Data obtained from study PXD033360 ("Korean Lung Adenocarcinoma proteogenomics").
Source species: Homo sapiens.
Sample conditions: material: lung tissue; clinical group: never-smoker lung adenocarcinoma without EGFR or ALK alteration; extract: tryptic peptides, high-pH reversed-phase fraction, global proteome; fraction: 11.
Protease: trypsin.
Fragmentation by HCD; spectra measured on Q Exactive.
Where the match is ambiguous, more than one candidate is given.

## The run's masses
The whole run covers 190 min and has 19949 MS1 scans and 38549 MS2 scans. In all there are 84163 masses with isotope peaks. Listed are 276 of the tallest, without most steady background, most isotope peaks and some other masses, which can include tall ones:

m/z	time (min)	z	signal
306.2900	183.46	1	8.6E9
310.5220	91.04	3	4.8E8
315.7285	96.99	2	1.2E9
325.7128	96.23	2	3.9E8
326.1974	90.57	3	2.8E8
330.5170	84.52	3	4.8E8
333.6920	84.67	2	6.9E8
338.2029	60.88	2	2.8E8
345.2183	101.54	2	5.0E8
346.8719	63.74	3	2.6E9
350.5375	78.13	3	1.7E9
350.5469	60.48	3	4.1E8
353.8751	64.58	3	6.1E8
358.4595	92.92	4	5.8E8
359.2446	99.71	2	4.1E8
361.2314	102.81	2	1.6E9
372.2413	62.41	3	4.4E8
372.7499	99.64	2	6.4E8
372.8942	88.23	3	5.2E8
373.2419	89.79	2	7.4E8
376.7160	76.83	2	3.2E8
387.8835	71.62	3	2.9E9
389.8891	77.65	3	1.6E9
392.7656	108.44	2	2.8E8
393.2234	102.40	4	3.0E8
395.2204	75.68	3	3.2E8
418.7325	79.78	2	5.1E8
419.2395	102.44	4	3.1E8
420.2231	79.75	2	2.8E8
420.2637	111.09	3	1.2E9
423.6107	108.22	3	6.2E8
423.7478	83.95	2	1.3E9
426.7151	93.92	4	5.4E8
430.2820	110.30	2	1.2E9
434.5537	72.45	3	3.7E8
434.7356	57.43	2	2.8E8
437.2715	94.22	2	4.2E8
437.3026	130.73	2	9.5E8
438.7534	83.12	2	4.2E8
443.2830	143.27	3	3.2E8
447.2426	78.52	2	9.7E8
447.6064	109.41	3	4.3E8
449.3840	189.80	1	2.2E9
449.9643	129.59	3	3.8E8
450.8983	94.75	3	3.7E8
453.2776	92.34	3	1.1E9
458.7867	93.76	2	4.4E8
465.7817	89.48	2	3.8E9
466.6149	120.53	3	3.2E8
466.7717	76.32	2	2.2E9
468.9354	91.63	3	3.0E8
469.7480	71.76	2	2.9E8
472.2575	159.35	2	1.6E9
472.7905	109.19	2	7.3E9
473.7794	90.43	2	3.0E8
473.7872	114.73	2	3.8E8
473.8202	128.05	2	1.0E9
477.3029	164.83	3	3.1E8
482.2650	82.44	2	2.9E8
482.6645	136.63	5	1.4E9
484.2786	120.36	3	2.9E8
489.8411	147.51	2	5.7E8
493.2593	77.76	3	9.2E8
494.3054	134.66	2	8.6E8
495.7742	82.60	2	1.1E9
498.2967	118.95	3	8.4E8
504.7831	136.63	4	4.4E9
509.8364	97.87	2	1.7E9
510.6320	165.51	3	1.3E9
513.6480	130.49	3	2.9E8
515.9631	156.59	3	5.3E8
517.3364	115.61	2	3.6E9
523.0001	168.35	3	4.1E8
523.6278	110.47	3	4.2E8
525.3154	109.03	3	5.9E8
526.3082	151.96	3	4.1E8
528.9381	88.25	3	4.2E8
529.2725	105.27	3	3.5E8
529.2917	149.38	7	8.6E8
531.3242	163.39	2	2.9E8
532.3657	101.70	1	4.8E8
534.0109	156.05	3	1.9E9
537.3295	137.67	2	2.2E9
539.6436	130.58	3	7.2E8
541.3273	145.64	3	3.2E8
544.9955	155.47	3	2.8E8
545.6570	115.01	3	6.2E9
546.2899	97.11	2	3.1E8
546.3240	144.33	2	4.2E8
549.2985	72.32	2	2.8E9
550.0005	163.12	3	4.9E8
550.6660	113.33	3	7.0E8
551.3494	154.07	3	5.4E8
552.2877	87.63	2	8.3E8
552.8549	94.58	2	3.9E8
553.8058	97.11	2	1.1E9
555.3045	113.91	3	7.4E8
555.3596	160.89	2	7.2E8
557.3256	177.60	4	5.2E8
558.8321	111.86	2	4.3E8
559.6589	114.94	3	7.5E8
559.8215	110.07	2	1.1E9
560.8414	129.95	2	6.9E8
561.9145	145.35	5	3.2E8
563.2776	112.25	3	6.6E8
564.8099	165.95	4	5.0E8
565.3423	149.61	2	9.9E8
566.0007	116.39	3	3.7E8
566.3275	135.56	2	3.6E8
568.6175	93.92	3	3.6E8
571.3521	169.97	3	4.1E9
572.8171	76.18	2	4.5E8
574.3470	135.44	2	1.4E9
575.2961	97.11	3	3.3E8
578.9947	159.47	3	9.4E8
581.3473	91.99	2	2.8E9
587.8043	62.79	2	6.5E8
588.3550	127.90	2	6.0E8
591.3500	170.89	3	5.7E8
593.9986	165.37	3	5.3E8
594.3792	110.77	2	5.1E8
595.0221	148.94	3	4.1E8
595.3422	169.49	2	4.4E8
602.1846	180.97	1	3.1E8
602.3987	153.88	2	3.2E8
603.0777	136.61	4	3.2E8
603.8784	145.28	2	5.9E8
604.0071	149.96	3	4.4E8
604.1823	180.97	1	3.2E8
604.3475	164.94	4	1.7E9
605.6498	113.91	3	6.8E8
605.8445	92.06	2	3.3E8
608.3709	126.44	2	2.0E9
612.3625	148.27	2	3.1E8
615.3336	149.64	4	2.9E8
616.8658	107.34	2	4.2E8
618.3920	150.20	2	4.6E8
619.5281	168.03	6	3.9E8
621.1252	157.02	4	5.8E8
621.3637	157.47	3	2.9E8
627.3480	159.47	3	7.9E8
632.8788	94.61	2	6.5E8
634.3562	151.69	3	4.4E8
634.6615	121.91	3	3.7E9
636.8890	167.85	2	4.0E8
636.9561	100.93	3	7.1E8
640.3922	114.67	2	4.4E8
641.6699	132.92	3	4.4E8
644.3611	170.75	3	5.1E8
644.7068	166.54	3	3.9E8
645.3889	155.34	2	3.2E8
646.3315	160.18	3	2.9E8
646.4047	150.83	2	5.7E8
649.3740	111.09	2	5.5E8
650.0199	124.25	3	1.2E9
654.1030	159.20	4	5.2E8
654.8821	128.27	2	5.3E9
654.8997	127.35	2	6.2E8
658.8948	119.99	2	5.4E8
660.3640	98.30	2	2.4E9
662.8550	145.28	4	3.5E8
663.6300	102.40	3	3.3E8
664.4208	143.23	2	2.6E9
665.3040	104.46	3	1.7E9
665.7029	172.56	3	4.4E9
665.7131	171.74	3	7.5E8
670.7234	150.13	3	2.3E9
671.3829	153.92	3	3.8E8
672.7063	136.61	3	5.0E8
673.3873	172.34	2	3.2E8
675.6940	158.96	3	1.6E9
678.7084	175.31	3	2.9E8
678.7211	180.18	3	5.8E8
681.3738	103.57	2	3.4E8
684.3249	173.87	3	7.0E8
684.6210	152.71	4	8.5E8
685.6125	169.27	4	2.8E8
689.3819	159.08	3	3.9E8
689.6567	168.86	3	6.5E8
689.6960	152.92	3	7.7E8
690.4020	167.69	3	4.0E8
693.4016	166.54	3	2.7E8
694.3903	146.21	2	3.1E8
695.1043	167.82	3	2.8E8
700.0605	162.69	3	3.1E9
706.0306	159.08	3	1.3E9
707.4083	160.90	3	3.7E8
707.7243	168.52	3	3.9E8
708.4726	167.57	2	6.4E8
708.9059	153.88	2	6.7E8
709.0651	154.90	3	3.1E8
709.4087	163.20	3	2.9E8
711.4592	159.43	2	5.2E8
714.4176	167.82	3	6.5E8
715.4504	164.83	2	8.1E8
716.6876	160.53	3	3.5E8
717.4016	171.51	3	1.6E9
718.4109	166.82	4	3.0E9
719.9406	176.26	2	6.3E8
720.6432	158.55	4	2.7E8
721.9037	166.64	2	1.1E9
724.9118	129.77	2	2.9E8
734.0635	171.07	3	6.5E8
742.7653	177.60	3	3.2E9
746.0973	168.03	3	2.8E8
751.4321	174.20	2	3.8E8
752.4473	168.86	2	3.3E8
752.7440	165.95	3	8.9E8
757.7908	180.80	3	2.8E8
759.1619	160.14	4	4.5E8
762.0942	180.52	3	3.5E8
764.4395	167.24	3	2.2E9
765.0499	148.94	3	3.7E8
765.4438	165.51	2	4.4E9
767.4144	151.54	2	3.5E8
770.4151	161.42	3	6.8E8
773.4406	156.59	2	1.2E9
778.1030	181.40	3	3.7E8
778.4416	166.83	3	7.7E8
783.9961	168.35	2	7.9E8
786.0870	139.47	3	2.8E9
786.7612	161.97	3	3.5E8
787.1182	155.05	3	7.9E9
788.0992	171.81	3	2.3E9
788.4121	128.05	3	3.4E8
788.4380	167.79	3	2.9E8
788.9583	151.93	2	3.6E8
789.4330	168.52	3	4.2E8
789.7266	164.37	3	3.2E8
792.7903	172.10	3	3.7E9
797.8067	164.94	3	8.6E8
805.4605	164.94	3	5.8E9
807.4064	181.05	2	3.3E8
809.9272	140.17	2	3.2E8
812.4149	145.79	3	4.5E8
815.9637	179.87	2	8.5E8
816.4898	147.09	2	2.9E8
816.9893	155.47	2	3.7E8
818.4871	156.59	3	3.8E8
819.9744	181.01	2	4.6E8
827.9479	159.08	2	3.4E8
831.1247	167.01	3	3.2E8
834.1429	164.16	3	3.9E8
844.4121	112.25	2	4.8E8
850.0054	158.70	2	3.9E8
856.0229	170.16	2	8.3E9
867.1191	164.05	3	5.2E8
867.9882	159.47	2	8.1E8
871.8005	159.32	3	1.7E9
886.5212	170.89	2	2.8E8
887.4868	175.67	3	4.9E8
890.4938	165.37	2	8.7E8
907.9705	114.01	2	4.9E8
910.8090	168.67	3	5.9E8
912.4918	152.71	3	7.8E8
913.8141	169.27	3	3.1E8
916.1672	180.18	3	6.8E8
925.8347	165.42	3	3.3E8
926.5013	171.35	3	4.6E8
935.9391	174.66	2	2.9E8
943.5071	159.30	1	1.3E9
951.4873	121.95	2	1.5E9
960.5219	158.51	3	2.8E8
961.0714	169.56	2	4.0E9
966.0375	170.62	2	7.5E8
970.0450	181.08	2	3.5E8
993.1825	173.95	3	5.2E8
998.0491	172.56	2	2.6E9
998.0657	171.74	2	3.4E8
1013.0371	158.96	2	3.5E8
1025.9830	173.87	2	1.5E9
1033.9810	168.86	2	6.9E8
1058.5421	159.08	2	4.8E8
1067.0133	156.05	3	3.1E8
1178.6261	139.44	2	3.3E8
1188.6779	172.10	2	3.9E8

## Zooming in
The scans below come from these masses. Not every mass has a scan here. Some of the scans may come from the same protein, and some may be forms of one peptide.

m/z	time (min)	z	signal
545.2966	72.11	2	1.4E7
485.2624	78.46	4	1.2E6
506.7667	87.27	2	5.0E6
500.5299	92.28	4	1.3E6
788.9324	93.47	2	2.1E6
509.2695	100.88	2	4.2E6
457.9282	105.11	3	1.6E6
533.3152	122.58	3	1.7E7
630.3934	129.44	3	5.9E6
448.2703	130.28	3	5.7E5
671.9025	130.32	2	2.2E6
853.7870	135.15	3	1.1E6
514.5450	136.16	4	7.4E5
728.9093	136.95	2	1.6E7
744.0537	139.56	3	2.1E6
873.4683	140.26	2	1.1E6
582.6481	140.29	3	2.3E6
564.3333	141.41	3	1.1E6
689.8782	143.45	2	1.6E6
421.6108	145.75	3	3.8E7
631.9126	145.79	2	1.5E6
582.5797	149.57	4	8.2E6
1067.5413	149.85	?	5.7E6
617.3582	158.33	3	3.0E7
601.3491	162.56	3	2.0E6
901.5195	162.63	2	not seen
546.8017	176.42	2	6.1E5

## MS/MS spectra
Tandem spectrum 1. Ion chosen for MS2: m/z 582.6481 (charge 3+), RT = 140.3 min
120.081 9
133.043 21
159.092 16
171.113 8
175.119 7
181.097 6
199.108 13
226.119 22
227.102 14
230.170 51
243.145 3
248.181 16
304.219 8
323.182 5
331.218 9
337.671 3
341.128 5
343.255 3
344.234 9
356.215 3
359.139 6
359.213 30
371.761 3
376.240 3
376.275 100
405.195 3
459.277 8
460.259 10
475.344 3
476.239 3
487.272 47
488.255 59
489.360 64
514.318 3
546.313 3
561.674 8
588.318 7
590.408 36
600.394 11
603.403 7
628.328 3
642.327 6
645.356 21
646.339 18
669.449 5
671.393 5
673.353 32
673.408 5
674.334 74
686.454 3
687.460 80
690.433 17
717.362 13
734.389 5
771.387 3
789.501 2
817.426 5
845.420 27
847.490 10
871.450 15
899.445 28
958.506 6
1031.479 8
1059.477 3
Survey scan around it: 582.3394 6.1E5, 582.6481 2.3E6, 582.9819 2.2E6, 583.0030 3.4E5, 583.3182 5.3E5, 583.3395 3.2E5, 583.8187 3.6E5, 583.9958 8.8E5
Candidates, best first:
1. (tmt)-EQ(deam)WPQC(cam)PTIK(tmt) (strong, 95%)
Protein: Cathepsin B (CTSB, P07858)
Fragment ions: C(cam) immonium = 133.043 | W immonium = 159.092 | internal PT-CO = 171.113 | internal PT-H2O = 181.097 | internal PT = 199.108 | internal PQ = 226.119 | intact tag = 230.170 | a1+ = 331.218 | internal C(cam)PT-H2O = 341.128 | y4++ = 344.234 | internal C(cam)PT = 359.139 | b1+ = 359.213 | y1+ = 376.275 | a2+ = 460.259 | b2+ = 488.255 | y2+ = 489.360 | y3+ = 590.408 | a3+ = 646.339 | y4-H2O+ = 669.449 | b3+ = 674.334 | y4+ = 687.460 | b4+ = 771.387 | y5+ = 847.490 | a5+ = 871.450 | b5+ = 899.445 | a6+ = 1031.479 | b6+ = 1059.477

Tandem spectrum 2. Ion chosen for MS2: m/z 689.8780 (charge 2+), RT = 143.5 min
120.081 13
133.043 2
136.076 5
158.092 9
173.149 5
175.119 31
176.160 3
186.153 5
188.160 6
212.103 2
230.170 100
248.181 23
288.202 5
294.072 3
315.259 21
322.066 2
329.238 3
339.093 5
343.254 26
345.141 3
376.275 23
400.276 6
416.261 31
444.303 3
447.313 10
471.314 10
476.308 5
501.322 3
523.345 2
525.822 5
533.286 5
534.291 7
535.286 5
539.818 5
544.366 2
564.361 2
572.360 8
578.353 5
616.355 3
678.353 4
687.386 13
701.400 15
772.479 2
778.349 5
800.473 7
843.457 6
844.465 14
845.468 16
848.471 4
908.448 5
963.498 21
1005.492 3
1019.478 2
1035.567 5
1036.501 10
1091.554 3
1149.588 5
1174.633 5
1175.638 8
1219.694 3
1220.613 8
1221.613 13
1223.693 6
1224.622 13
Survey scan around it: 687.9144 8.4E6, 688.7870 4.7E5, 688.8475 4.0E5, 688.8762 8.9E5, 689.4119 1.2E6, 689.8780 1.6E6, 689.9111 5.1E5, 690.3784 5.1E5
Candidates, best first:
1. (tmt)-IQTEFDQLR (very strong, 99%)
Protein: E3 ubiquitin-protein ligase TRIM34 (TRIM34, Q9BYJ4)
Fragment ions: F immonium = 120.081 | y1-NH3+ = 158.092 | y1+ = 175.119 | intact tag = 230.170 | y2+ = 288.202 | a1+ = 315.259 | b1+ = 343.254 | y3+ = 416.261 | b2+ = 471.314 | a3+ = 544.366 | b3+ = 572.360 | y5+ = 678.353 | b4+ = 701.400 | b5+ = 848.471 | y7+ = 908.448 | b6+ = 963.498 | y8-NH3+ = 1019.478 | y8+ = 1036.501 | b7+ = 1091.554

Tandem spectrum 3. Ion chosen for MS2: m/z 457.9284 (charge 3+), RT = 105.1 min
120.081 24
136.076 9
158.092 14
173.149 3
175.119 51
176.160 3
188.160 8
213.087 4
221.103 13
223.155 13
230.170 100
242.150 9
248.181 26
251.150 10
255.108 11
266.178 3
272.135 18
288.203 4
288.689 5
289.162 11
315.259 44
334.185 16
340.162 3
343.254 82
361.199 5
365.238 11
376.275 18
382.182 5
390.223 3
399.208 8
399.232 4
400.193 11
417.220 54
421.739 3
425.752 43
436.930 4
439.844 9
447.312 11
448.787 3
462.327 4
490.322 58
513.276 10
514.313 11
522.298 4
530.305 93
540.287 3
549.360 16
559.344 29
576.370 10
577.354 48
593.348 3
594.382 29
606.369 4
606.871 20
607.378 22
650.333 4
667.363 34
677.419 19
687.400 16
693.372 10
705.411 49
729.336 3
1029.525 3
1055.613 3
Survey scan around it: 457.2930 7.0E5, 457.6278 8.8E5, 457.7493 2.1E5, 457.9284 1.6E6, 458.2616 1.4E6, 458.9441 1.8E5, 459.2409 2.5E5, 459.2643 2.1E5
Candidates, best first:
1. (tmt)-IFSQHLQNR (very strong, 99%)
Protein: Presequence protease, mitochondrial (PITRM1, Q5JRX3)
Fragment ions: F immonium = 120.081 | y1-NH3+ = 158.092 | y1+ = 175.119 | internal HL-CO = 223.155 | intact tag = 230.170 | internal LQ = 242.150 | internal HL = 251.150 | y2-NH3+ = 272.135 | y2+ = 289.162 | a1+ = 315.259 | y5++ = 334.185 | b1+ = 343.254 | y3-H2O+ = 399.208 | y3-NH3+ = 400.193 | y3+ = 417.220 | b5++ = 421.739 | a2+ = 462.327 | b2+ = 490.322 | y4-NH3+ = 513.276 | y4+ = 530.305 | a3+ = 549.360 | b3-H2O+ = 559.344 | b3+ = 577.354 | y5-NH3+ = 650.333 | y5+ = 667.363 | a4+ = 677.419 | b4-H2O+ = 687.400 | b4+ = 705.411 | y8+ = 1029.525

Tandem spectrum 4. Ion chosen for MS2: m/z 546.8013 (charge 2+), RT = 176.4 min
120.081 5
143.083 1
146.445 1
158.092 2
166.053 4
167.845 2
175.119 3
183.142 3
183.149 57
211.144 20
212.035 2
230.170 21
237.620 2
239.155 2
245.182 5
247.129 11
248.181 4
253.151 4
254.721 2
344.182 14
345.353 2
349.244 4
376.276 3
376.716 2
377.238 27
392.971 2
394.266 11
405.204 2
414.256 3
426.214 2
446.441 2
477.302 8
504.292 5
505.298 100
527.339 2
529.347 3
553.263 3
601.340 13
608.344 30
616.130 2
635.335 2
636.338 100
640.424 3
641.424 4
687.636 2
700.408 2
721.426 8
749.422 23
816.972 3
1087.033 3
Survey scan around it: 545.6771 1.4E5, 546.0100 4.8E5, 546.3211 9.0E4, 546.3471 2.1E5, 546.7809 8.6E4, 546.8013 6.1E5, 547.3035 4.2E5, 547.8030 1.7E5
Candidates, best first:
1. (tmt)-FQMIPLD (strong, 90%)
Protein: Thrombospondin-1 (THBS1, P07996)
Fragment ions: F immonium = 120.081 | internal IP-CO = 183.149 | internal IP = 211.144 | intact tag = 230.170 | y2+ = 247.129 | y3+ = 344.182 | a1+ = 349.244 | b1+ = 377.238 | a2+ = 477.302 | b2+ = 505.298 | a3+ = 608.344 | b3+ = 636.338 | a4+ = 721.426 | b4+ = 749.422

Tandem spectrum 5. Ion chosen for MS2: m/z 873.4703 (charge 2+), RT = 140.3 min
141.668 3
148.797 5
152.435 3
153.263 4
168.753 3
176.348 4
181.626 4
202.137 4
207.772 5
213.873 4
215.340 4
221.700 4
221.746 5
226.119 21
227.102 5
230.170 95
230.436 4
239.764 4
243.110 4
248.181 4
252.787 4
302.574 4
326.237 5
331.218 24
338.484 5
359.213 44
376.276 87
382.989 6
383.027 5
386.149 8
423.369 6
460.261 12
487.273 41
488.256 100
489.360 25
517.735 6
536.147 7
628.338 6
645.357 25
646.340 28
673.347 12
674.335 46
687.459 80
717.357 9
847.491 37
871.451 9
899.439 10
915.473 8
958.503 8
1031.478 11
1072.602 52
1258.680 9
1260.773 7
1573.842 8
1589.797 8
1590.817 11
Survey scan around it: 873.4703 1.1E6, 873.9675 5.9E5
The same neutral mass as scan 1, in a different charge state and at about the same time. The peaks in common include that scan's b1+, b2+, b3+, b5+, y1+, y2+, y4+ and y5+.
Candidates, best first:
1. (tmt)-EQ(deam)WPQC(cam)PTIK(tmt) (very strong, 99%)
Protein: Cathepsin B (CTSB, P07858)
Fragment ions: internal PQ = 226.119 | intact tag = 230.170 | a1+ = 331.218 | b1+ = 359.213 | y1+ = 376.276 | internal PQC(cam) = 386.149 | a2+ = 460.261 | b2+ = 488.256 | y2+ = 489.360 | a3+ = 646.340 | b3+ = 674.335 | y4+ = 687.459 | y5+ = 847.491 | a5+ = 871.451 | b5+ = 899.439 | y7+ = 1072.602 | y8+ = 1258.680

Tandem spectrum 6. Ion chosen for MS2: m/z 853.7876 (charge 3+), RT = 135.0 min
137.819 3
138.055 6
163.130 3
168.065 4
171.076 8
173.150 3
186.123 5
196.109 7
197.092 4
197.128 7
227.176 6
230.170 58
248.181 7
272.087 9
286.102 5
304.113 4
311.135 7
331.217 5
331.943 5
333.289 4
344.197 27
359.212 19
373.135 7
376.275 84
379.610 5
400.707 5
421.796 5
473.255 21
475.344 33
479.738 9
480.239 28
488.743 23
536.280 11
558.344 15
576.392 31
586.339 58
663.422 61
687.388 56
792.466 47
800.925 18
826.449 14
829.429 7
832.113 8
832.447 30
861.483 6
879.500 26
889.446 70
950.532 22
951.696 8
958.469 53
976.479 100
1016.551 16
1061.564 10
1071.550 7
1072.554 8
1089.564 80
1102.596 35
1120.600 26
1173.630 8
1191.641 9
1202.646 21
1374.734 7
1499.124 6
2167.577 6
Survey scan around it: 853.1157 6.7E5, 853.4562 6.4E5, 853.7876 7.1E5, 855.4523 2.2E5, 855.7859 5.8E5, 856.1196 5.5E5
Candidates, best first:
1. (tmt)-ENITSDSLLTASM(ox)ASESTVK(tmt) as its M+1 isotope (strong, 90%)
Protein: WD repeat-containing protein 44 (WDR44, Q5JSH3)
Fragment ions: internal LL = 227.176 | intact tag = 230.170 | internal TSD-H2O = 286.102 | internal TSD = 304.113 | a1+ = 331.217 | b1+ = 359.212 | y1+ = 376.275 | b2+ = 473.255 | y2+ = 475.344 | a3+ = 558.344 | y3+ = 576.392 | b3+ = 586.339 | y4+ = 663.422 | b4+ = 687.388 | y5+ = 792.466 | y14-H2O++ = 826.449 | precursor-CH4SO+++ = 832.113 | precursor-CH4SO+++ 13C = 832.447 | y6-H2O+ = 861.483 | y6+ = 879.500 | b6+ = 889.446 | y7+ = 950.532 | b7-H2O+ = 958.469 | b7+ = 976.479 | a8+ = 1061.564 | b8-H2O+ = 1071.550 | b8-H2O+ 13C = 1072.554 | b8+ = 1089.564 | y9-CH4SO+ = 1120.600 | y10-CH4SO+ = 1191.641 | b9+ = 1202.646 | b11+ = 1374.734

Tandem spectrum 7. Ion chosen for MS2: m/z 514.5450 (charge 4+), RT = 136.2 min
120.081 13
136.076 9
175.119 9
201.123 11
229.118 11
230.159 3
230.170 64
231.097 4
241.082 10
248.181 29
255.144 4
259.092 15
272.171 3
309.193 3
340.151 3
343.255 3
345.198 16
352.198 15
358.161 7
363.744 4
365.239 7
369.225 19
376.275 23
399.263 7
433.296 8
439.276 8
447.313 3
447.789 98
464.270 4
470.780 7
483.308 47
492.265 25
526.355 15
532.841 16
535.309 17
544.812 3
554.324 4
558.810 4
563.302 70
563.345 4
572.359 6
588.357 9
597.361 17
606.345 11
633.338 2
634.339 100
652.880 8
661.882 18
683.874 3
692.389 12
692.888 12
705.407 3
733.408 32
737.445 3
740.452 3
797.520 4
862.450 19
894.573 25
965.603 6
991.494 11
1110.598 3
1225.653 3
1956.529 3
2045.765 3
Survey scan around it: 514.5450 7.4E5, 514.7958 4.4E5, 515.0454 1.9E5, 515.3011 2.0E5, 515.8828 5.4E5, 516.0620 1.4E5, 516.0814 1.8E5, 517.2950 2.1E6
Candidates, best first:
1. (tmt)-DFAAVEEVAPAK(tmt)PPR (very strong, 99%)
Protein: WD repeat-containing protein 44 (WDR44, Q5JSH3)
Fragment ions: F immonium = 120.081 | y1+ = 175.119 | internal VE-CO = 201.123 | internal VE = 229.118 | intact tag = 230.170 | internal EE-CO = 231.097 | internal EE-H2O = 241.082 | y2-NH3+ = 255.144 | internal EE = 259.092 | y2+ = 272.171 | internal VEE-H2O = 340.151 | b1+ = 345.198 | y3-NH3+ = 352.198 | internal VEE = 358.161 | y4++ = 363.744 | y3+ = 369.225 | y5++ = 399.263 | y6-NH3++ = 439.276 | y6++ = 447.789 | a2+ = 464.270 | y7++ = 483.308 | b2+ = 492.265 | internal PAK(tmt) = 526.355 | y8++ = 532.841 | a3+ = 535.309 | b3+ = 563.302 | y9-H2O++ = 588.357 | y9++ = 597.361 | a4+ = 606.345 | b4+ = 634.339 | y10-H2O++ = 652.880 | y10++ = 661.882 | b5+ = 733.408 | y5+ = 797.520 | b6+ = 862.450 | y6+ = 894.573 | y7+ = 965.603 | b7+ = 991.494

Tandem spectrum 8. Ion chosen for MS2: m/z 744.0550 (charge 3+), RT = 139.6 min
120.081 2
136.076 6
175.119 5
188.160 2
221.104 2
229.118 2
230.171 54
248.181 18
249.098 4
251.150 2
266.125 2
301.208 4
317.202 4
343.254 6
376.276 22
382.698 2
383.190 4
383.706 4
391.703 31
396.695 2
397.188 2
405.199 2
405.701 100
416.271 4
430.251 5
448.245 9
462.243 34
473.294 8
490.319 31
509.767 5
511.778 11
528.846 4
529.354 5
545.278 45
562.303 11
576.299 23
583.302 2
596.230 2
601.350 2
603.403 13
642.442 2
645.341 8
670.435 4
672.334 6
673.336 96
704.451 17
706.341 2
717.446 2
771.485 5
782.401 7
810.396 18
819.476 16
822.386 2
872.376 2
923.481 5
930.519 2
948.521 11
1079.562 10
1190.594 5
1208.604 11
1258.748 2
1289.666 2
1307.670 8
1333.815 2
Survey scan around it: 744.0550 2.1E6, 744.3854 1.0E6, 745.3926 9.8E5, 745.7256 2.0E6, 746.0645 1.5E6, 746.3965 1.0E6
Candidates, best first:
1. (tmt)-AEDQHLVEMEDTLNK(tmt) (very strong, 99%)
Protein: CAP-Gly domain-containing linker protein 1 (CLIP1, P30622)
Fragment ions: internal VE = 229.118 | intact tag = 230.171 | internal HL = 251.150 | internal QH = 266.125 | b1+ = 301.208 | y1+ = 376.276 | b5-H2O++ = 396.695 | b5-NH3++ = 397.188 | b5++ = 405.701 | b2+ = 430.251 | b6++ = 462.243 | y2-NH3+ = 473.294 | y2+ = 490.319 | b7++ = 511.778 | b3+ = 545.278 | b8++ = 576.299 | y3+ = 603.403 | y9-H2O++ = 645.341 | b4+ = 673.336 | y4+ = 704.451 | b10++ = 706.341 | a5+ = 782.401 | b5+ = 810.396 | y5+ = 819.476 | b6+ = 923.481 | y6-H2O+ = 930.519 | y6+ = 948.521 | y7+ = 1079.562 | y8-H2O+ = 1190.594 | y8+ = 1208.604 | y9-H2O+ = 1289.666 | y9+ = 1307.670

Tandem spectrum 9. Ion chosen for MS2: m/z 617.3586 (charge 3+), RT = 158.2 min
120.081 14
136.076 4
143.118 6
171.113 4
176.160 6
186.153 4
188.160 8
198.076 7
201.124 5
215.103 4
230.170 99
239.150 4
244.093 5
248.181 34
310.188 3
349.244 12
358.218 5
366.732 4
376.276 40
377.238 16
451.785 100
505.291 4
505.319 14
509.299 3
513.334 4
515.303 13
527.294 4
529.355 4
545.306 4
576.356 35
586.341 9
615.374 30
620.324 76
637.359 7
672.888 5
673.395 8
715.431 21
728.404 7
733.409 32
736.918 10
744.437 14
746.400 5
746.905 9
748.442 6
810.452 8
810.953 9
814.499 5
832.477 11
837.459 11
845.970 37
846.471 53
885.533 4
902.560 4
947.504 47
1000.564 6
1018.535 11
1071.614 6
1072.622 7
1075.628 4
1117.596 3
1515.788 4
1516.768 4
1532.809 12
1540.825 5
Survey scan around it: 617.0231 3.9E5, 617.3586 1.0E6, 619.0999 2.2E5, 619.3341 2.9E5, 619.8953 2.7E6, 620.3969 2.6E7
Candidates, best first:
1. (tmt)-FQDLVDAVRAEK(tmt) as its M+1 isotope (very strong, 99%)
Protein: Thrombospondin-1 (THBS1, P07996)
Fragment ions: F immonium = 120.081 | internal AV-CO = 143.118 | internal AV = 171.113 | internal VD = 215.103 | intact tag = 230.170 | internal QD = 244.093 | a1+ = 349.244 | y4-NH3++ = 358.218 | y4++ = 366.732 | y1+ = 376.276 | b1+ = 377.238 | y6++ = 451.785 | y2+ = 505.319 | y7++ = 509.299 | y3+ = 576.356 | y9++ = 615.374 | b3+ = 620.324 | b9++ = 637.359 | y4-NH3+ = 715.431 | b4+ = 733.409 | y11++ = 736.918 | y5-NH3+ = 814.499 | b5+ = 832.477 | y6-NH3+ = 885.533 | y6+ = 902.560 | b6+ = 947.504 | y7-NH3+ = 1000.564 | b7+ = 1018.535

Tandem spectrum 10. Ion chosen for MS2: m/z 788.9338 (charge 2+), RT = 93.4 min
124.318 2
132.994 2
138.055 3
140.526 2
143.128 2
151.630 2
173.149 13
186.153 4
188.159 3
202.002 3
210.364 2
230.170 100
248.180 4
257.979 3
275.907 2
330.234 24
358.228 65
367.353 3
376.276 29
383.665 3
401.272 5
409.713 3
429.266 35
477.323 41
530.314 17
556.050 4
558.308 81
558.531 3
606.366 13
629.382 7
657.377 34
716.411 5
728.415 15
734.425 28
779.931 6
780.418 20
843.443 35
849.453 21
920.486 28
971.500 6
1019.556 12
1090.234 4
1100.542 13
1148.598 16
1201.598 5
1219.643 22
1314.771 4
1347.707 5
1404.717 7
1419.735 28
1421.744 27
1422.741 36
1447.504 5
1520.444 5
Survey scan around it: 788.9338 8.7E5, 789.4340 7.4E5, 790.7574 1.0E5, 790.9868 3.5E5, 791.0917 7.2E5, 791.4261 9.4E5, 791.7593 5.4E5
Candidates, best first:
1. (tmt)-QAEVAN(deam)QETK(tmt) (very strong, 99%)
Protein: Non-histone chromosomal protein HMG-14 (HMGN1, P05114)
Fragment ions: intact tag = 230.170 | a1+ = 330.234 | b1+ = 358.228 | y1+ = 376.276 | a2+ = 401.272 | b2+ = 429.266 | y2+ = 477.323 | a3+ = 530.314 | b3+ = 558.308 | y3+ = 606.366 | a4+ = 629.382 | b4+ = 657.377 | y4-H2O+ = 716.411 | b5+ = 728.415 | y4+ = 734.425 | precursor-H2O++ = 779.931 | precursor-NH3++ = 780.418 | b6+ = 843.443 | y5+ = 849.453 | y6+ = 920.486 | b7+ = 971.500 | y7+ = 1019.556 | b8+ = 1100.542 | y8+ = 1148.598 | b9+ = 1201.598 | y9+ = 1219.643

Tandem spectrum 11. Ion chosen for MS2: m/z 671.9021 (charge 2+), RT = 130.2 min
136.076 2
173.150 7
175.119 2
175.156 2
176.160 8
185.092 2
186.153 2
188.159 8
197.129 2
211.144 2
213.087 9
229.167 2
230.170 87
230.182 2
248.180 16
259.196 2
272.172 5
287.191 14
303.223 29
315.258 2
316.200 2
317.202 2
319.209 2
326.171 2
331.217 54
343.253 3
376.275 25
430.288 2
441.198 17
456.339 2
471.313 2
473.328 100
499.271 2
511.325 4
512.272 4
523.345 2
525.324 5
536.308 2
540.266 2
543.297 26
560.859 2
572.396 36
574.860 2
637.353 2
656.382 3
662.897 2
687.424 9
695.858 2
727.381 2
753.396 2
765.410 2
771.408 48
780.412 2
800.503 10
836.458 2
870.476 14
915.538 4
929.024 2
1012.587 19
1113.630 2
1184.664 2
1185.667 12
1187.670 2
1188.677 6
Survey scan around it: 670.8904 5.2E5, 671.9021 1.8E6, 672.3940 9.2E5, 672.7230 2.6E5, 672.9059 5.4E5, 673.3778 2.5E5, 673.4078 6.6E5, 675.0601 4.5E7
Candidates, best first:
1. (tmt)-TPDIDVPK(tmt) (very strong, 99%)
Protein: WD repeat-containing protein 44 (WDR44, Q5JSH3)
Fragment ions: internal PD-CO = 185.092 | internal VP = 197.129 | internal PD = 213.087 | intact tag = 230.170 | a1+ = 303.223 | internal PDI = 326.171 | b1+ = 331.217 | y1+ = 376.275 | internal PDID = 441.198 | y2+ = 473.328 | internal PDIDV = 540.266 | b3+ = 543.297 | y3+ = 572.396 | b4+ = 656.382 | precursor-H2O++ = 662.897 | y4+ = 687.424 | b5-H2O+ = 753.396 | b5+ = 771.408 | y5+ = 800.503 | b6+ = 870.476 | y6+ = 915.538 | y7+ = 1012.587

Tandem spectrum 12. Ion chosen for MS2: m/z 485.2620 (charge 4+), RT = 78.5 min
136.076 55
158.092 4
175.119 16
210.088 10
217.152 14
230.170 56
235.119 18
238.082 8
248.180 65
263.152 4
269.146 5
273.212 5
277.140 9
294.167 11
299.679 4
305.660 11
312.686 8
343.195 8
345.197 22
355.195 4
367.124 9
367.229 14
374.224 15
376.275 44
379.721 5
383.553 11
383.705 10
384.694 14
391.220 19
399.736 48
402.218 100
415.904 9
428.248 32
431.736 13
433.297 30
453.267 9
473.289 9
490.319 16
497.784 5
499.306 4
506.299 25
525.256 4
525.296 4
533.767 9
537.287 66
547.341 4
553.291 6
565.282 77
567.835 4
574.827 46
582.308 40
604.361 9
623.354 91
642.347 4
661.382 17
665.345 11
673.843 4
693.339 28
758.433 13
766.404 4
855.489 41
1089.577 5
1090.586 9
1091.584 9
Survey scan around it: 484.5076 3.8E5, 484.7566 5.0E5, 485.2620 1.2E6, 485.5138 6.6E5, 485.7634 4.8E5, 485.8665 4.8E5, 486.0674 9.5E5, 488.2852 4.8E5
Candidates, best first:
1. (tmt)-N(deam)GYQPHRPPGGGGGK(tmt) (very strong, 99%)
Protein: 7SK snRNA methylphosphate capping enzyme (MEPCE, Q7L2J0)
Fragment ions: Y immonium = 136.076 | y2++ = 217.152 | intact tag = 230.170 | internal PH = 235.119 | internal HR = 294.167 | b1+ = 345.197 | a2+ = 374.224 | y1+ = 376.275 | y7++ = 379.721 | y10+++ = 383.553 | internal PHR = 391.220 | b2+ = 402.218 | y11+++ = 415.904 | y8++ = 428.248 | y2+ = 433.297 | y3-NH3+ = 473.289 | y3+ = 490.319 | y9-NH3++ = 497.784 | y9++ = 506.299 | b7-NH3++ = 533.767 | a3+ = 537.287 | y4+ = 547.341 | b3+ = 565.282 | y10++ = 574.827 | y5+ = 604.361 | y11++ = 623.354 | internal PHRPPG = 642.347 | y6+ = 661.382 | a4+ = 665.345 | b4+ = 693.339 | y7+ = 758.433 | y8+ = 855.489

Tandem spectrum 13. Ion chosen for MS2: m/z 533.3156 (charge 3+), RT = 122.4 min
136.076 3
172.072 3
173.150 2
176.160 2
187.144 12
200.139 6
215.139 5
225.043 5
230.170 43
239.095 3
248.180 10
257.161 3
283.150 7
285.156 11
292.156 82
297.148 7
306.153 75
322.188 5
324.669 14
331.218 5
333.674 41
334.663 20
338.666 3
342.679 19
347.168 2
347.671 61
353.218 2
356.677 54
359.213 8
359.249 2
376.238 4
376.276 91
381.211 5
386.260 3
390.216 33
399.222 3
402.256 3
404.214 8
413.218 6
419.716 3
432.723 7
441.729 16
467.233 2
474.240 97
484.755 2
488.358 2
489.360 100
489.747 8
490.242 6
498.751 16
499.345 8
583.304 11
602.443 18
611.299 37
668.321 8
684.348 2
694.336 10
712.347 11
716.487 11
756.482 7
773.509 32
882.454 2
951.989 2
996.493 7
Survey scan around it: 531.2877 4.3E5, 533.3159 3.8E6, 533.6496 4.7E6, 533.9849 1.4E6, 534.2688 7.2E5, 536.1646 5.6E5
Candidates, best first:
1. (tmt)-EDHTLGNIIK(tmt) (very strong, 99%)
Protein: DNA-directed RNA polymerase II subunit RPB11-b2 (POLR2J3, Q9H1A7) (or a close relative)
Fragment ions: internal GN = 172.072 | internal TL-CO = 187.144 | internal TL = 215.139 | intact tag = 230.170 | internal LGN = 285.156 | b3-H2O++ = 297.148 | b3++ = 306.153 | a1+ = 331.218 | b4-H2O++ = 347.671 | b4++ = 356.677 | b1+ = 359.213 | y1-NH3+ = 359.249 | y1+ = 376.276 | b5-H2O++ = 404.214 | b5++ = 413.218 | b6-H2O++ = 432.723 | b6++ = 441.729 | b2+ = 474.240 | y2+ = 489.360 | b7-H2O++ = 489.747 | b7-NH3++ = 490.242 | b7++ = 498.751 | a3+ = 583.304 | y3+ = 602.443 | b3+ = 611.299 | a4+ = 684.348 | b4-H2O+ = 694.336 | b4+ = 712.347 | y4+ = 716.487 | y5-NH3+ = 756.482 | y5+ = 773.509 | b6+ = 882.454 | b7+ = 996.493

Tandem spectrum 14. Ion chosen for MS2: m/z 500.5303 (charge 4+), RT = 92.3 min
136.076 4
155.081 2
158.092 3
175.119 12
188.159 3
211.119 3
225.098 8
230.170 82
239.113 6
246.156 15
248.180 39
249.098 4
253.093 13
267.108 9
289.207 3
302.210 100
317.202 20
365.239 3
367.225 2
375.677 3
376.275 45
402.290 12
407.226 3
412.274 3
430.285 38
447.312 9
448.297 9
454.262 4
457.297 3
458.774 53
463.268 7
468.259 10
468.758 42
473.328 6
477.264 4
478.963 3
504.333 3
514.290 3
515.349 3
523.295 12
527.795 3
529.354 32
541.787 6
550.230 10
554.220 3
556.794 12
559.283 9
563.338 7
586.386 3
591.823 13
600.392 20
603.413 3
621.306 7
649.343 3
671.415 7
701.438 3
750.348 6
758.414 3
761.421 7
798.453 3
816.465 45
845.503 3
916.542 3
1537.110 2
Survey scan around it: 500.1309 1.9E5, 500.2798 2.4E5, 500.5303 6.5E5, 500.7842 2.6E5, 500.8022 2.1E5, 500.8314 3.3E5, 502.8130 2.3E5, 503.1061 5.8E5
Candidates, best first:
1. (tmt)-SIVATDHEPTDARK(tmt) as its M+1 isotope (very strong, 99%)
Protein: Glutamyl aminopeptidase (ENPEP, Q07075)
Fragment ions: internal DH-CO = 225.098 | intact tag = 230.170 | internal HE-CO = 239.113 | internal HE-H2O = 249.098 | internal DH = 253.093 | internal HE = 267.108 | a1+ = 289.207 | y3++ = 302.210 | b1+ = 317.202 | y1+ = 376.275 | a2+ = 402.290 | b2-H2O+ = 412.274 | b2+ = 430.285 | y6++ = 458.774 | b7-H2O++ = 468.259 | b7-H2O++ 13C = 468.758 | b7++ = 477.264 | y7-H2O++ = 514.290 | y2-NH3+ = 515.349 | y7++ = 523.295 | b3+ = 529.354 | b8++ = 541.787 | y3-NH3+ = 586.386 | y8++ = 591.823 | b4+ = 600.392 | y3+ = 603.413 | y9++ = 649.343 | b5+ = 701.438 | b6-H2O+ = 798.453 | b6+ = 816.465 | y6+ = 916.542

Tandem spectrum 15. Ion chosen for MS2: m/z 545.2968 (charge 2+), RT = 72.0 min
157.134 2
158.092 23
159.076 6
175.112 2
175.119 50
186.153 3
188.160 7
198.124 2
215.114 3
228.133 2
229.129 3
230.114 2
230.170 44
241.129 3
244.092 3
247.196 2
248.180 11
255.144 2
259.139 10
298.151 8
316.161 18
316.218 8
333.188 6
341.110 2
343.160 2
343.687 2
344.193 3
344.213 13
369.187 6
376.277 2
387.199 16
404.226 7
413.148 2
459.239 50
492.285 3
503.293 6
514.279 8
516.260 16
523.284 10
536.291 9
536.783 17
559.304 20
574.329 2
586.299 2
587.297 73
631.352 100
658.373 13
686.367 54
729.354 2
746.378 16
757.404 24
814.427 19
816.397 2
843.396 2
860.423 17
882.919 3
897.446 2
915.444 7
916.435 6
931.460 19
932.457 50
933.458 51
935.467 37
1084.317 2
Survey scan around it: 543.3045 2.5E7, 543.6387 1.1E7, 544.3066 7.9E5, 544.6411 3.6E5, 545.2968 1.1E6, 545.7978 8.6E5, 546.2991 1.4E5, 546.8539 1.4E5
Candidates, best first:
1. (tmt)-NDGAVAGTR (very strong, 99%)
Protein: CAP-Gly domain-containing linker protein 1 (CLIP1, P30622) (or a close relative)
Fragment ions: y1-NH3+ = 158.092 | internal GT = 159.076 | y1+ = 175.119 | internal GAV = 228.133 | internal AGT = 230.114 | intact tag = 230.170 | internal DGA = 244.092 | y2-NH3+ = 259.139 | y3-NH3+ = 316.161 | a1+ = 316.218 | y3+ = 333.188 | internal DGAV = 343.160 | b1+ = 344.213 | y4-NH3+ = 387.199 | y4+ = 404.226 | b2+ = 459.239 | y5+ = 503.293 | b3+ = 516.260 | precursor-H2O++ = 536.291 | precursor-NH3++ = 536.783 | a4+ = 559.304 | y6+ = 574.329 | b4+ = 587.297 | y7+ = 631.352 | a5+ = 658.373 | b5+ = 686.367 | y8-NH3+ = 729.354 | y8+ = 746.378 | b6+ = 757.404 | b7+ = 814.427

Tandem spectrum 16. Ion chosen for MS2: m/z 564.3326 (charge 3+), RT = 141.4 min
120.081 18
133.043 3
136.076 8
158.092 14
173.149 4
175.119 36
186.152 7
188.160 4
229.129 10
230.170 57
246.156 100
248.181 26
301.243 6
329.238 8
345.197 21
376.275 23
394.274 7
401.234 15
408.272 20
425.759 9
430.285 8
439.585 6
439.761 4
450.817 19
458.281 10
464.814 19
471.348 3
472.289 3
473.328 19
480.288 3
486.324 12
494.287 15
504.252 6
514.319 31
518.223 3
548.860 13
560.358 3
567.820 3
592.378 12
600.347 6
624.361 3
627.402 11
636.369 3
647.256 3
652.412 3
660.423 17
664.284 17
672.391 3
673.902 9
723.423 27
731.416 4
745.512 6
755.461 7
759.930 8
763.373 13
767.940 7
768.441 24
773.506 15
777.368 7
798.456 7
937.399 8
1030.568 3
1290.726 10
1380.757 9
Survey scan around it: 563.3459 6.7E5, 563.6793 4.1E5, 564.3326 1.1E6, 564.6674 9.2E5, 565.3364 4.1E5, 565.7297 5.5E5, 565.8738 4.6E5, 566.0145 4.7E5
Candidates, best first:
1. (tmt)-DLK(tmt)LPASFDAR (very strong, 99%)
Protein: Cathepsin B (CTSB, P07858)
Fragment ions: F immonium = 120.081 | y1-NH3+ = 158.092 | y1+ = 175.119 | y2-NH3+ = 229.129 | intact tag = 230.170 | y2+ = 246.156 | b1+ = 345.197 | b3++ = 408.272 | a2+ = 430.285 | b2+ = 458.281 | b4++ = 464.814 | internal LK(tmt) = 471.348 | internal PASFD = 518.223 | b6++ = 548.860 | b7++ = 592.378 | y10++ = 673.902 | b9++ = 723.423 | y7+ = 763.373

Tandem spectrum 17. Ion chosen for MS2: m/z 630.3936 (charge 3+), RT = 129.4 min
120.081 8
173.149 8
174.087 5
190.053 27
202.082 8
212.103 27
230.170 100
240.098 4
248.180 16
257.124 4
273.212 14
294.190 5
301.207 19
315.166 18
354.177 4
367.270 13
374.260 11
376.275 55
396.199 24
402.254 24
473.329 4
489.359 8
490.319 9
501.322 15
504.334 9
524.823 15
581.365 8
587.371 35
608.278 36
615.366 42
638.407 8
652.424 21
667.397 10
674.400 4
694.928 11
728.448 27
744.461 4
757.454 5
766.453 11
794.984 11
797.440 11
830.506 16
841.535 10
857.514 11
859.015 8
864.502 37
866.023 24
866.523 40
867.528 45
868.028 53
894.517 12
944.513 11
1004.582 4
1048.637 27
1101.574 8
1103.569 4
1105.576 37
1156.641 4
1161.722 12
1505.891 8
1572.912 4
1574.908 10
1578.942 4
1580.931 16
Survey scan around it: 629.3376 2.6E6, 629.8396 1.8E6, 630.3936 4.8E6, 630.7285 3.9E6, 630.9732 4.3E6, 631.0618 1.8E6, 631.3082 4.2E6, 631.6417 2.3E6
Candidates, best first:
1. (tmt)-ATVNLLGEEK(tmt)K(tmt) (very strong, 99%)
Protein: Receptor expression-enhancing protein 5 (REEP5, Q00765)
Fragment ions: intact tag = 230.170 | a1+ = 273.212 | b1+ = 301.207 | internal TVN = 315.166 | y2++ = 367.270 | a2+ = 374.260 | y1+ = 376.275 | b2+ = 402.254 | a3+ = 473.329 | b3+ = 501.322 | y5++ = 524.823 | y6++ = 581.365 | a4+ = 587.371 | b4+ = 615.366 | y8++ = 694.928 | b5+ = 728.448 | y9++ = 744.461 | b10++ = 757.454 | y10++ = 794.984 | b6+ = 841.535 | y5+ = 1048.637 | b9+ = 1156.641 | y6+ = 1161.722

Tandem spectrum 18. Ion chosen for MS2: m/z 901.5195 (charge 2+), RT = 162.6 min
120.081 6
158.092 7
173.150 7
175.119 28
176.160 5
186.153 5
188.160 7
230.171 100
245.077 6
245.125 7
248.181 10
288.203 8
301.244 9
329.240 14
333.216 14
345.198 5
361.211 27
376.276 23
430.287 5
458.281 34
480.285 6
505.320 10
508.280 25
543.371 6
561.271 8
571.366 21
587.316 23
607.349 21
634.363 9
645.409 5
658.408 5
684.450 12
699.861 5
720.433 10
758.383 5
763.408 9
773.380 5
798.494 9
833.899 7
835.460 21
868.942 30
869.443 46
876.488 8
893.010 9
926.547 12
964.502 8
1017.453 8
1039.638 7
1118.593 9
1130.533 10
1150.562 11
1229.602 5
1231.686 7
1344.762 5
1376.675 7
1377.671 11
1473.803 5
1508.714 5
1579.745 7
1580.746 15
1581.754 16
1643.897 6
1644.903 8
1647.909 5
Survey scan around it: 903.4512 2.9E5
Candidates, best first:
1. (tmt)-VELLNQLEEEK(tmt) (very strong, 99%)
Protein: CAP-Gly domain-containing linker protein 1 (CLIP1, P30622)
Fragment ions: intact tag = 230.171 | a1+ = 301.244 | b1+ = 329.240 | y1+ = 376.276 | a2+ = 430.287 | b2+ = 458.281 | y2+ = 505.320 | a3+ = 543.371 | b3+ = 571.366 | y3+ = 634.363 | b4+ = 684.450 | y4+ = 763.408 | b5+ = 798.494 | y5+ = 876.488 | precursor-NH3++ = 893.010 | b6+ = 926.547 | b7+ = 1039.638 | y7+ = 1118.593 | y8+ = 1231.686 | y9+ = 1344.762 | y10+ = 1473.803

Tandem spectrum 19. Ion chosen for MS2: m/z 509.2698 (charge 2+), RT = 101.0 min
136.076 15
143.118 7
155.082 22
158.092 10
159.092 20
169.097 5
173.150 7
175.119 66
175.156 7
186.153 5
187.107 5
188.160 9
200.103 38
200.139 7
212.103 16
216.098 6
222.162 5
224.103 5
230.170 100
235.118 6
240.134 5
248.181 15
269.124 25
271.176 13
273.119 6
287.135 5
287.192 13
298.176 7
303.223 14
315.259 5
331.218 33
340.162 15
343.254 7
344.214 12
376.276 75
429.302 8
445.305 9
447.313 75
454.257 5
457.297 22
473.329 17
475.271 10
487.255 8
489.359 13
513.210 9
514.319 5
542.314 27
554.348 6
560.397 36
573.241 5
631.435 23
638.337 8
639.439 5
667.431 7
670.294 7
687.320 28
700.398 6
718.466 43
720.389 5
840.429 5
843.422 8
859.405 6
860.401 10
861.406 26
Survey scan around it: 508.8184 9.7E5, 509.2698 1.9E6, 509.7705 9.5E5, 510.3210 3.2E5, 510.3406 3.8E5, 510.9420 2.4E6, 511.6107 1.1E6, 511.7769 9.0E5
Candidates, best first: no reliable match

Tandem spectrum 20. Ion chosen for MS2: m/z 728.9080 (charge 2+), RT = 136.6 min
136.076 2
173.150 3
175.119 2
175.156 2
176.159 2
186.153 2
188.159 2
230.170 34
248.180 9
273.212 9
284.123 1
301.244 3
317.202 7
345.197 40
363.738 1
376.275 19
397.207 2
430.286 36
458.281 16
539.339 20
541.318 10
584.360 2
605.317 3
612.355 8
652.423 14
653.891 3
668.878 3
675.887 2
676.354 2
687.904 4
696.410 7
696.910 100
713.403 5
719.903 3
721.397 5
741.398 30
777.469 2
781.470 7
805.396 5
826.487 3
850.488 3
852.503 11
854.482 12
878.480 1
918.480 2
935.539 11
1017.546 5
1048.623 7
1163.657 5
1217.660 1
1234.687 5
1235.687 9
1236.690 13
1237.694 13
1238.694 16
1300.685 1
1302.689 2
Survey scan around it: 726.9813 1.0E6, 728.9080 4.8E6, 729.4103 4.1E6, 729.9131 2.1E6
Candidates, best first:
1. (tmt)-DIM(ox)AEIYK(tmt) (very strong, 99%)
Protein: Cathepsin B (CTSB, P07858)
Fragment ions: Y immonium = 136.076 | intact tag = 230.170 | a1+ = 317.202 | b1+ = 345.197 | y1+ = 376.275 | a2+ = 430.286 | b2+ = 458.281 | y2+ = 539.339 | b3-CH4SO+ = 541.318 | b3+ = 605.317 | b4-CH4SO+ = 612.355 | y3+ = 652.423 | b4+ = 676.354 | precursor-CH4SO++ = 696.910 | precursor-H2O++ = 719.903 | b5-CH4SO+ = 741.398 | y4+ = 781.470 | b5+ = 805.396 | y5+ = 852.503 | b6-CH4SO+ = 854.482 | b6+ = 918.480 | y6-CH4SO+ = 935.539 | b7-CH4SO+ = 1017.546 | y7-CH4SO+ = 1048.623

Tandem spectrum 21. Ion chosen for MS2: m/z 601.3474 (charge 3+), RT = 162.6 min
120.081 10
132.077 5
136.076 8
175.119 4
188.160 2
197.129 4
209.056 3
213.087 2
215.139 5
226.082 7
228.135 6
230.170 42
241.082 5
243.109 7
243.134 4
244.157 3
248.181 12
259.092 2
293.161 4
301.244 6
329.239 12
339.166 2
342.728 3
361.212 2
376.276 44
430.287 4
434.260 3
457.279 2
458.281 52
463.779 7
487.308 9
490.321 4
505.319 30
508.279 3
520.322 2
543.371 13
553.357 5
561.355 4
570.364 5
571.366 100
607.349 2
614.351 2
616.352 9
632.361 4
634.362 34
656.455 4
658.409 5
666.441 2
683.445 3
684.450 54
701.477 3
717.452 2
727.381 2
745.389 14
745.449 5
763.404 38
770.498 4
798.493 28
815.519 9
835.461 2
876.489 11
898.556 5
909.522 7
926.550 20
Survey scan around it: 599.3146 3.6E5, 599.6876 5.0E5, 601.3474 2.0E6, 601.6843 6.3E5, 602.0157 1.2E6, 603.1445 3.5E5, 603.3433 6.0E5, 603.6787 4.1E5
The same neutral mass as scan 18, at another charge and at about the same time. Recurring here: that scan's b4+, b5+, b6+, y1+, y2+, y3+, y4+ and y5+.
Candidates, best first:
1. (tmt)-VELLNQLEEEK(tmt) (very strong, 99%)
Protein: CAP-Gly domain-containing linker protein 1 (CLIP1, P30622)
Fragment ions: internal EL-CO = 215.139 | internal LN = 228.135 | intact tag = 230.170 | internal EE-H2O = 241.082 | internal NQ = 243.109 | internal EL = 243.134 | y2-H2O++ = 244.157 | internal EE = 259.092 | a1+ = 301.244 | b1+ = 329.239 | y1+ = 376.276 | a2+ = 430.287 | b2+ = 458.281 | y2-H2O+ = 487.308 | y2+ = 505.319 | a3+ = 543.371 | b3-H2O+ = 553.357 | b3+ = 571.366 | y3-H2O+ = 616.352 | y3+ = 634.362 | a4+ = 656.455 | b4-H2O+ = 666.441 | b4+ = 684.450 | y4-H2O+ = 745.389 | y4+ = 763.404 | a5+ = 770.498 | b5+ = 798.493 | y5+ = 876.489 | a6+ = 898.556 | b6-NH3+ = 909.522 | b6+ = 926.550

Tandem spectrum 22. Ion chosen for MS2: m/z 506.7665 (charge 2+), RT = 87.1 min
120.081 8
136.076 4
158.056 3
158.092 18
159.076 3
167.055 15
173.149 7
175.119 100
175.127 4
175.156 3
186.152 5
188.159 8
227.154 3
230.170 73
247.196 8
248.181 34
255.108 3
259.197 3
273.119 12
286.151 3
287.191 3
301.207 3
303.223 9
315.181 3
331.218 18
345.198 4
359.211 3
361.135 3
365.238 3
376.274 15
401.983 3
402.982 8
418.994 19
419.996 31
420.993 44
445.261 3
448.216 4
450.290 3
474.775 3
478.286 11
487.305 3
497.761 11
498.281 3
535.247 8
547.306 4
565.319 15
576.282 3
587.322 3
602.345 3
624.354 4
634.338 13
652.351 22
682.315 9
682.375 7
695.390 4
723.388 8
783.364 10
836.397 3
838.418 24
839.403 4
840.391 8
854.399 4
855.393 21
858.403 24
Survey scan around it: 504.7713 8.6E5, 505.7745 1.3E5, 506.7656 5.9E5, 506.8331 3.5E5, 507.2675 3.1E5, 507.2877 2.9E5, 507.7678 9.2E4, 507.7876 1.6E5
Candidates, best first:
1. (tmt)-TFSSADR (very strong, 98%)
Protein: Glutamyl aminopeptidase (ENPEP, Q07075)
Fragment ions: F immonium = 120.081 | y1-NH3+ = 158.092 | internal SA = 159.076 | y1+ = 175.119 | intact tag = 230.170 | y2-NH3+ = 273.119 | a1+ = 303.223 | b1+ = 331.218 | internal SSAD = 361.135 | y4+ = 448.216 | a2+ = 450.290 | b2+ = 478.286 | precursor-H2O++ = 497.761 | y5+ = 535.247 | b3-H2O+ = 547.306 | b3+ = 565.319 | a4+ = 624.354 | b4-H2O+ = 634.338 | b4+ = 652.351 | y6+ = 682.315 | a5+ = 695.390 | b5+ = 723.388 | b6+ = 838.418

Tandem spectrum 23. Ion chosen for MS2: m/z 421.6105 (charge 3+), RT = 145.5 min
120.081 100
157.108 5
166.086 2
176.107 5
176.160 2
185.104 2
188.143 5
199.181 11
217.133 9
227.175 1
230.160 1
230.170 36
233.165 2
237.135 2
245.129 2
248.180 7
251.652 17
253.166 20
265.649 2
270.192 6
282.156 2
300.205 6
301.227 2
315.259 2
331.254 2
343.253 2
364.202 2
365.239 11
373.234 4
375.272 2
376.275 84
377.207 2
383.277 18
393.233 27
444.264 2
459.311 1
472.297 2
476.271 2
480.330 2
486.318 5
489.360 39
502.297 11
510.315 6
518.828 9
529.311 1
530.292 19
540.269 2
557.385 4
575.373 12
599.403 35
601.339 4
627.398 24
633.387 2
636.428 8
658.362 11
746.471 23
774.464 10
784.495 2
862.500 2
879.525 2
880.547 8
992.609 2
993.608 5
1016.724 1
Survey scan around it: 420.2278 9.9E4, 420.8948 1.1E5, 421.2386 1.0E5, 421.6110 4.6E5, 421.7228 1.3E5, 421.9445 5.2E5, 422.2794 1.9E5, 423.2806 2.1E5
Candidates, best first:
1. IIRPFFLK(tmt) (very strong, 99%)
Protein: Receptor expression-enhancing protein 5 (REEP5, Q00765)
Fragment ions: F immonium = 120.081 | a2+ = 199.181 | internal PF-CO = 217.133 | b2+ = 227.175 | intact tag = 230.170 | internal PF = 245.129 | internal IR = 270.192 | y1+ = 376.275 | b3+ = 383.277 | b4+ = 480.330 | y2+ = 489.360 | y6-NH3++ = 510.315 | y6++ = 518.828 | y7++ = 575.373 | a5+ = 599.403 | b5+ = 627.398 | y3+ = 636.428 | a6+ = 746.471 | b6+ = 774.464 | y5+ = 880.547

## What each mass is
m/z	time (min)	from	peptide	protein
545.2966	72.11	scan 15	(tmt)-NDGAVAGTR	CLIP1 (or a close relative)
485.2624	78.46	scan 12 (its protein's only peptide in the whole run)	(tmt)-N(deam)GYQPHRPPGGGGGK(tmt)	MEPCE (rests on one peptide)
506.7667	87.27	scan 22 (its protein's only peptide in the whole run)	(tmt)-TFSSADR	ENPEP (rests on one peptide)
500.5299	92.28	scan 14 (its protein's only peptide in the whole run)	(tmt)-SIVATDHEPTDARK(tmt) as its M+1 isotope	ENPEP (rests on one peptide)
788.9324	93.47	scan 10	(tmt)-QAEVAN(deam)QETK(tmt)	HMGN1
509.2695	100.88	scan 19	unknown	-
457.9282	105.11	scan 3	(tmt)-IFSQHLQNR	PITRM1
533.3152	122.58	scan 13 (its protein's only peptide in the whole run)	(tmt)-EDHTLGNIIK(tmt)	POLR2J3 (or a close relative) (rests on one peptide)
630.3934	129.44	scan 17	(tmt)-ATVNLLGEEK(tmt)K(tmt)	REEP5
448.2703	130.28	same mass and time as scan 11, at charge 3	(tmt)-TPDIDVPK(tmt)	WDR44
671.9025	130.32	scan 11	(tmt)-TPDIDVPK(tmt)	WDR44
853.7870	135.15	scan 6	(tmt)-ENITSDSLLTASM(ox)ASESTVK(tmt) as its M+1 isotope	WDR44
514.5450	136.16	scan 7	(tmt)-DFAAVEEVAPAK(tmt)PPR	WDR44
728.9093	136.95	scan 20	(tmt)-DIM(ox)AEIYK(tmt)	CTSB
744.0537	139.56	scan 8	(tmt)-AEDQHLVEMEDTLNK(tmt)	CLIP1
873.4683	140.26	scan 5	(tmt)-EQ(deam)WPQC(cam)PTIK(tmt)	CTSB
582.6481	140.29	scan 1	(tmt)-EQ(deam)WPQC(cam)PTIK(tmt)	CTSB
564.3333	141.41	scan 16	(tmt)-DLK(tmt)LPASFDAR	CTSB
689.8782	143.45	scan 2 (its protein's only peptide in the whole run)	(tmt)-IQTEFDQLR	TRIM34 (rests on one peptide)
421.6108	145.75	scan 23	IIRPFFLK(tmt)	REEP5
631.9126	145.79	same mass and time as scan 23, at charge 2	IIRPFFLK(tmt)	REEP5
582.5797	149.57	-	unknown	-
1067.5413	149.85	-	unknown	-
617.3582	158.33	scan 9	(tmt)-FQDLVDAVRAEK(tmt) as its M+1 isotope	THBS1
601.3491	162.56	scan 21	(tmt)-VELLNQLEEEK(tmt)	CLIP1
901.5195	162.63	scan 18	(tmt)-VELLNQLEEEK(tmt)	CLIP1
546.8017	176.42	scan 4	(tmt)-FQMIPLD	THBS1

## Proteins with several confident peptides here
- Scans 1, 5, 16 and 20: 3 peptides of Cathepsin B (CTSB, P07858). These scans cover residues 77-97 and 238-245 of its 339 residues.
- Scans 4 and 9: 2 peptides of Thrombospondin-1 (THBS1, P07996). These scans cover residues 75-86 and 960-966 of its 1170 residues.
- Scans 6, 7 and 11: 3 peptides of WD repeat-containing protein 44 (WDR44, Q5JSH3). These scans cover residues 202-216 and 271-298 of its 913 residues.
- Scans 8, 15, 18 and 21: 3 peptides of CAP-Gly domain-containing linker protein 1 (CLIP1, P30622). These scans cover residues 253-261, 425-435 and 720-734 of its 1438 residues. 1 of the peptides could also come from a close relative.
- Scans 14 and 22: 2 peptides of Glutamyl aminopeptidase (ENPEP, Q07075). These scans cover residues 216-229 and 649-655 of its 957 residues.
- Scans 17 and 23: 2 peptides of Receptor expression-enhancing protein 5 (REEP5, Q00765). These scans cover residues 140-147 and 177-187 of its 189 residues.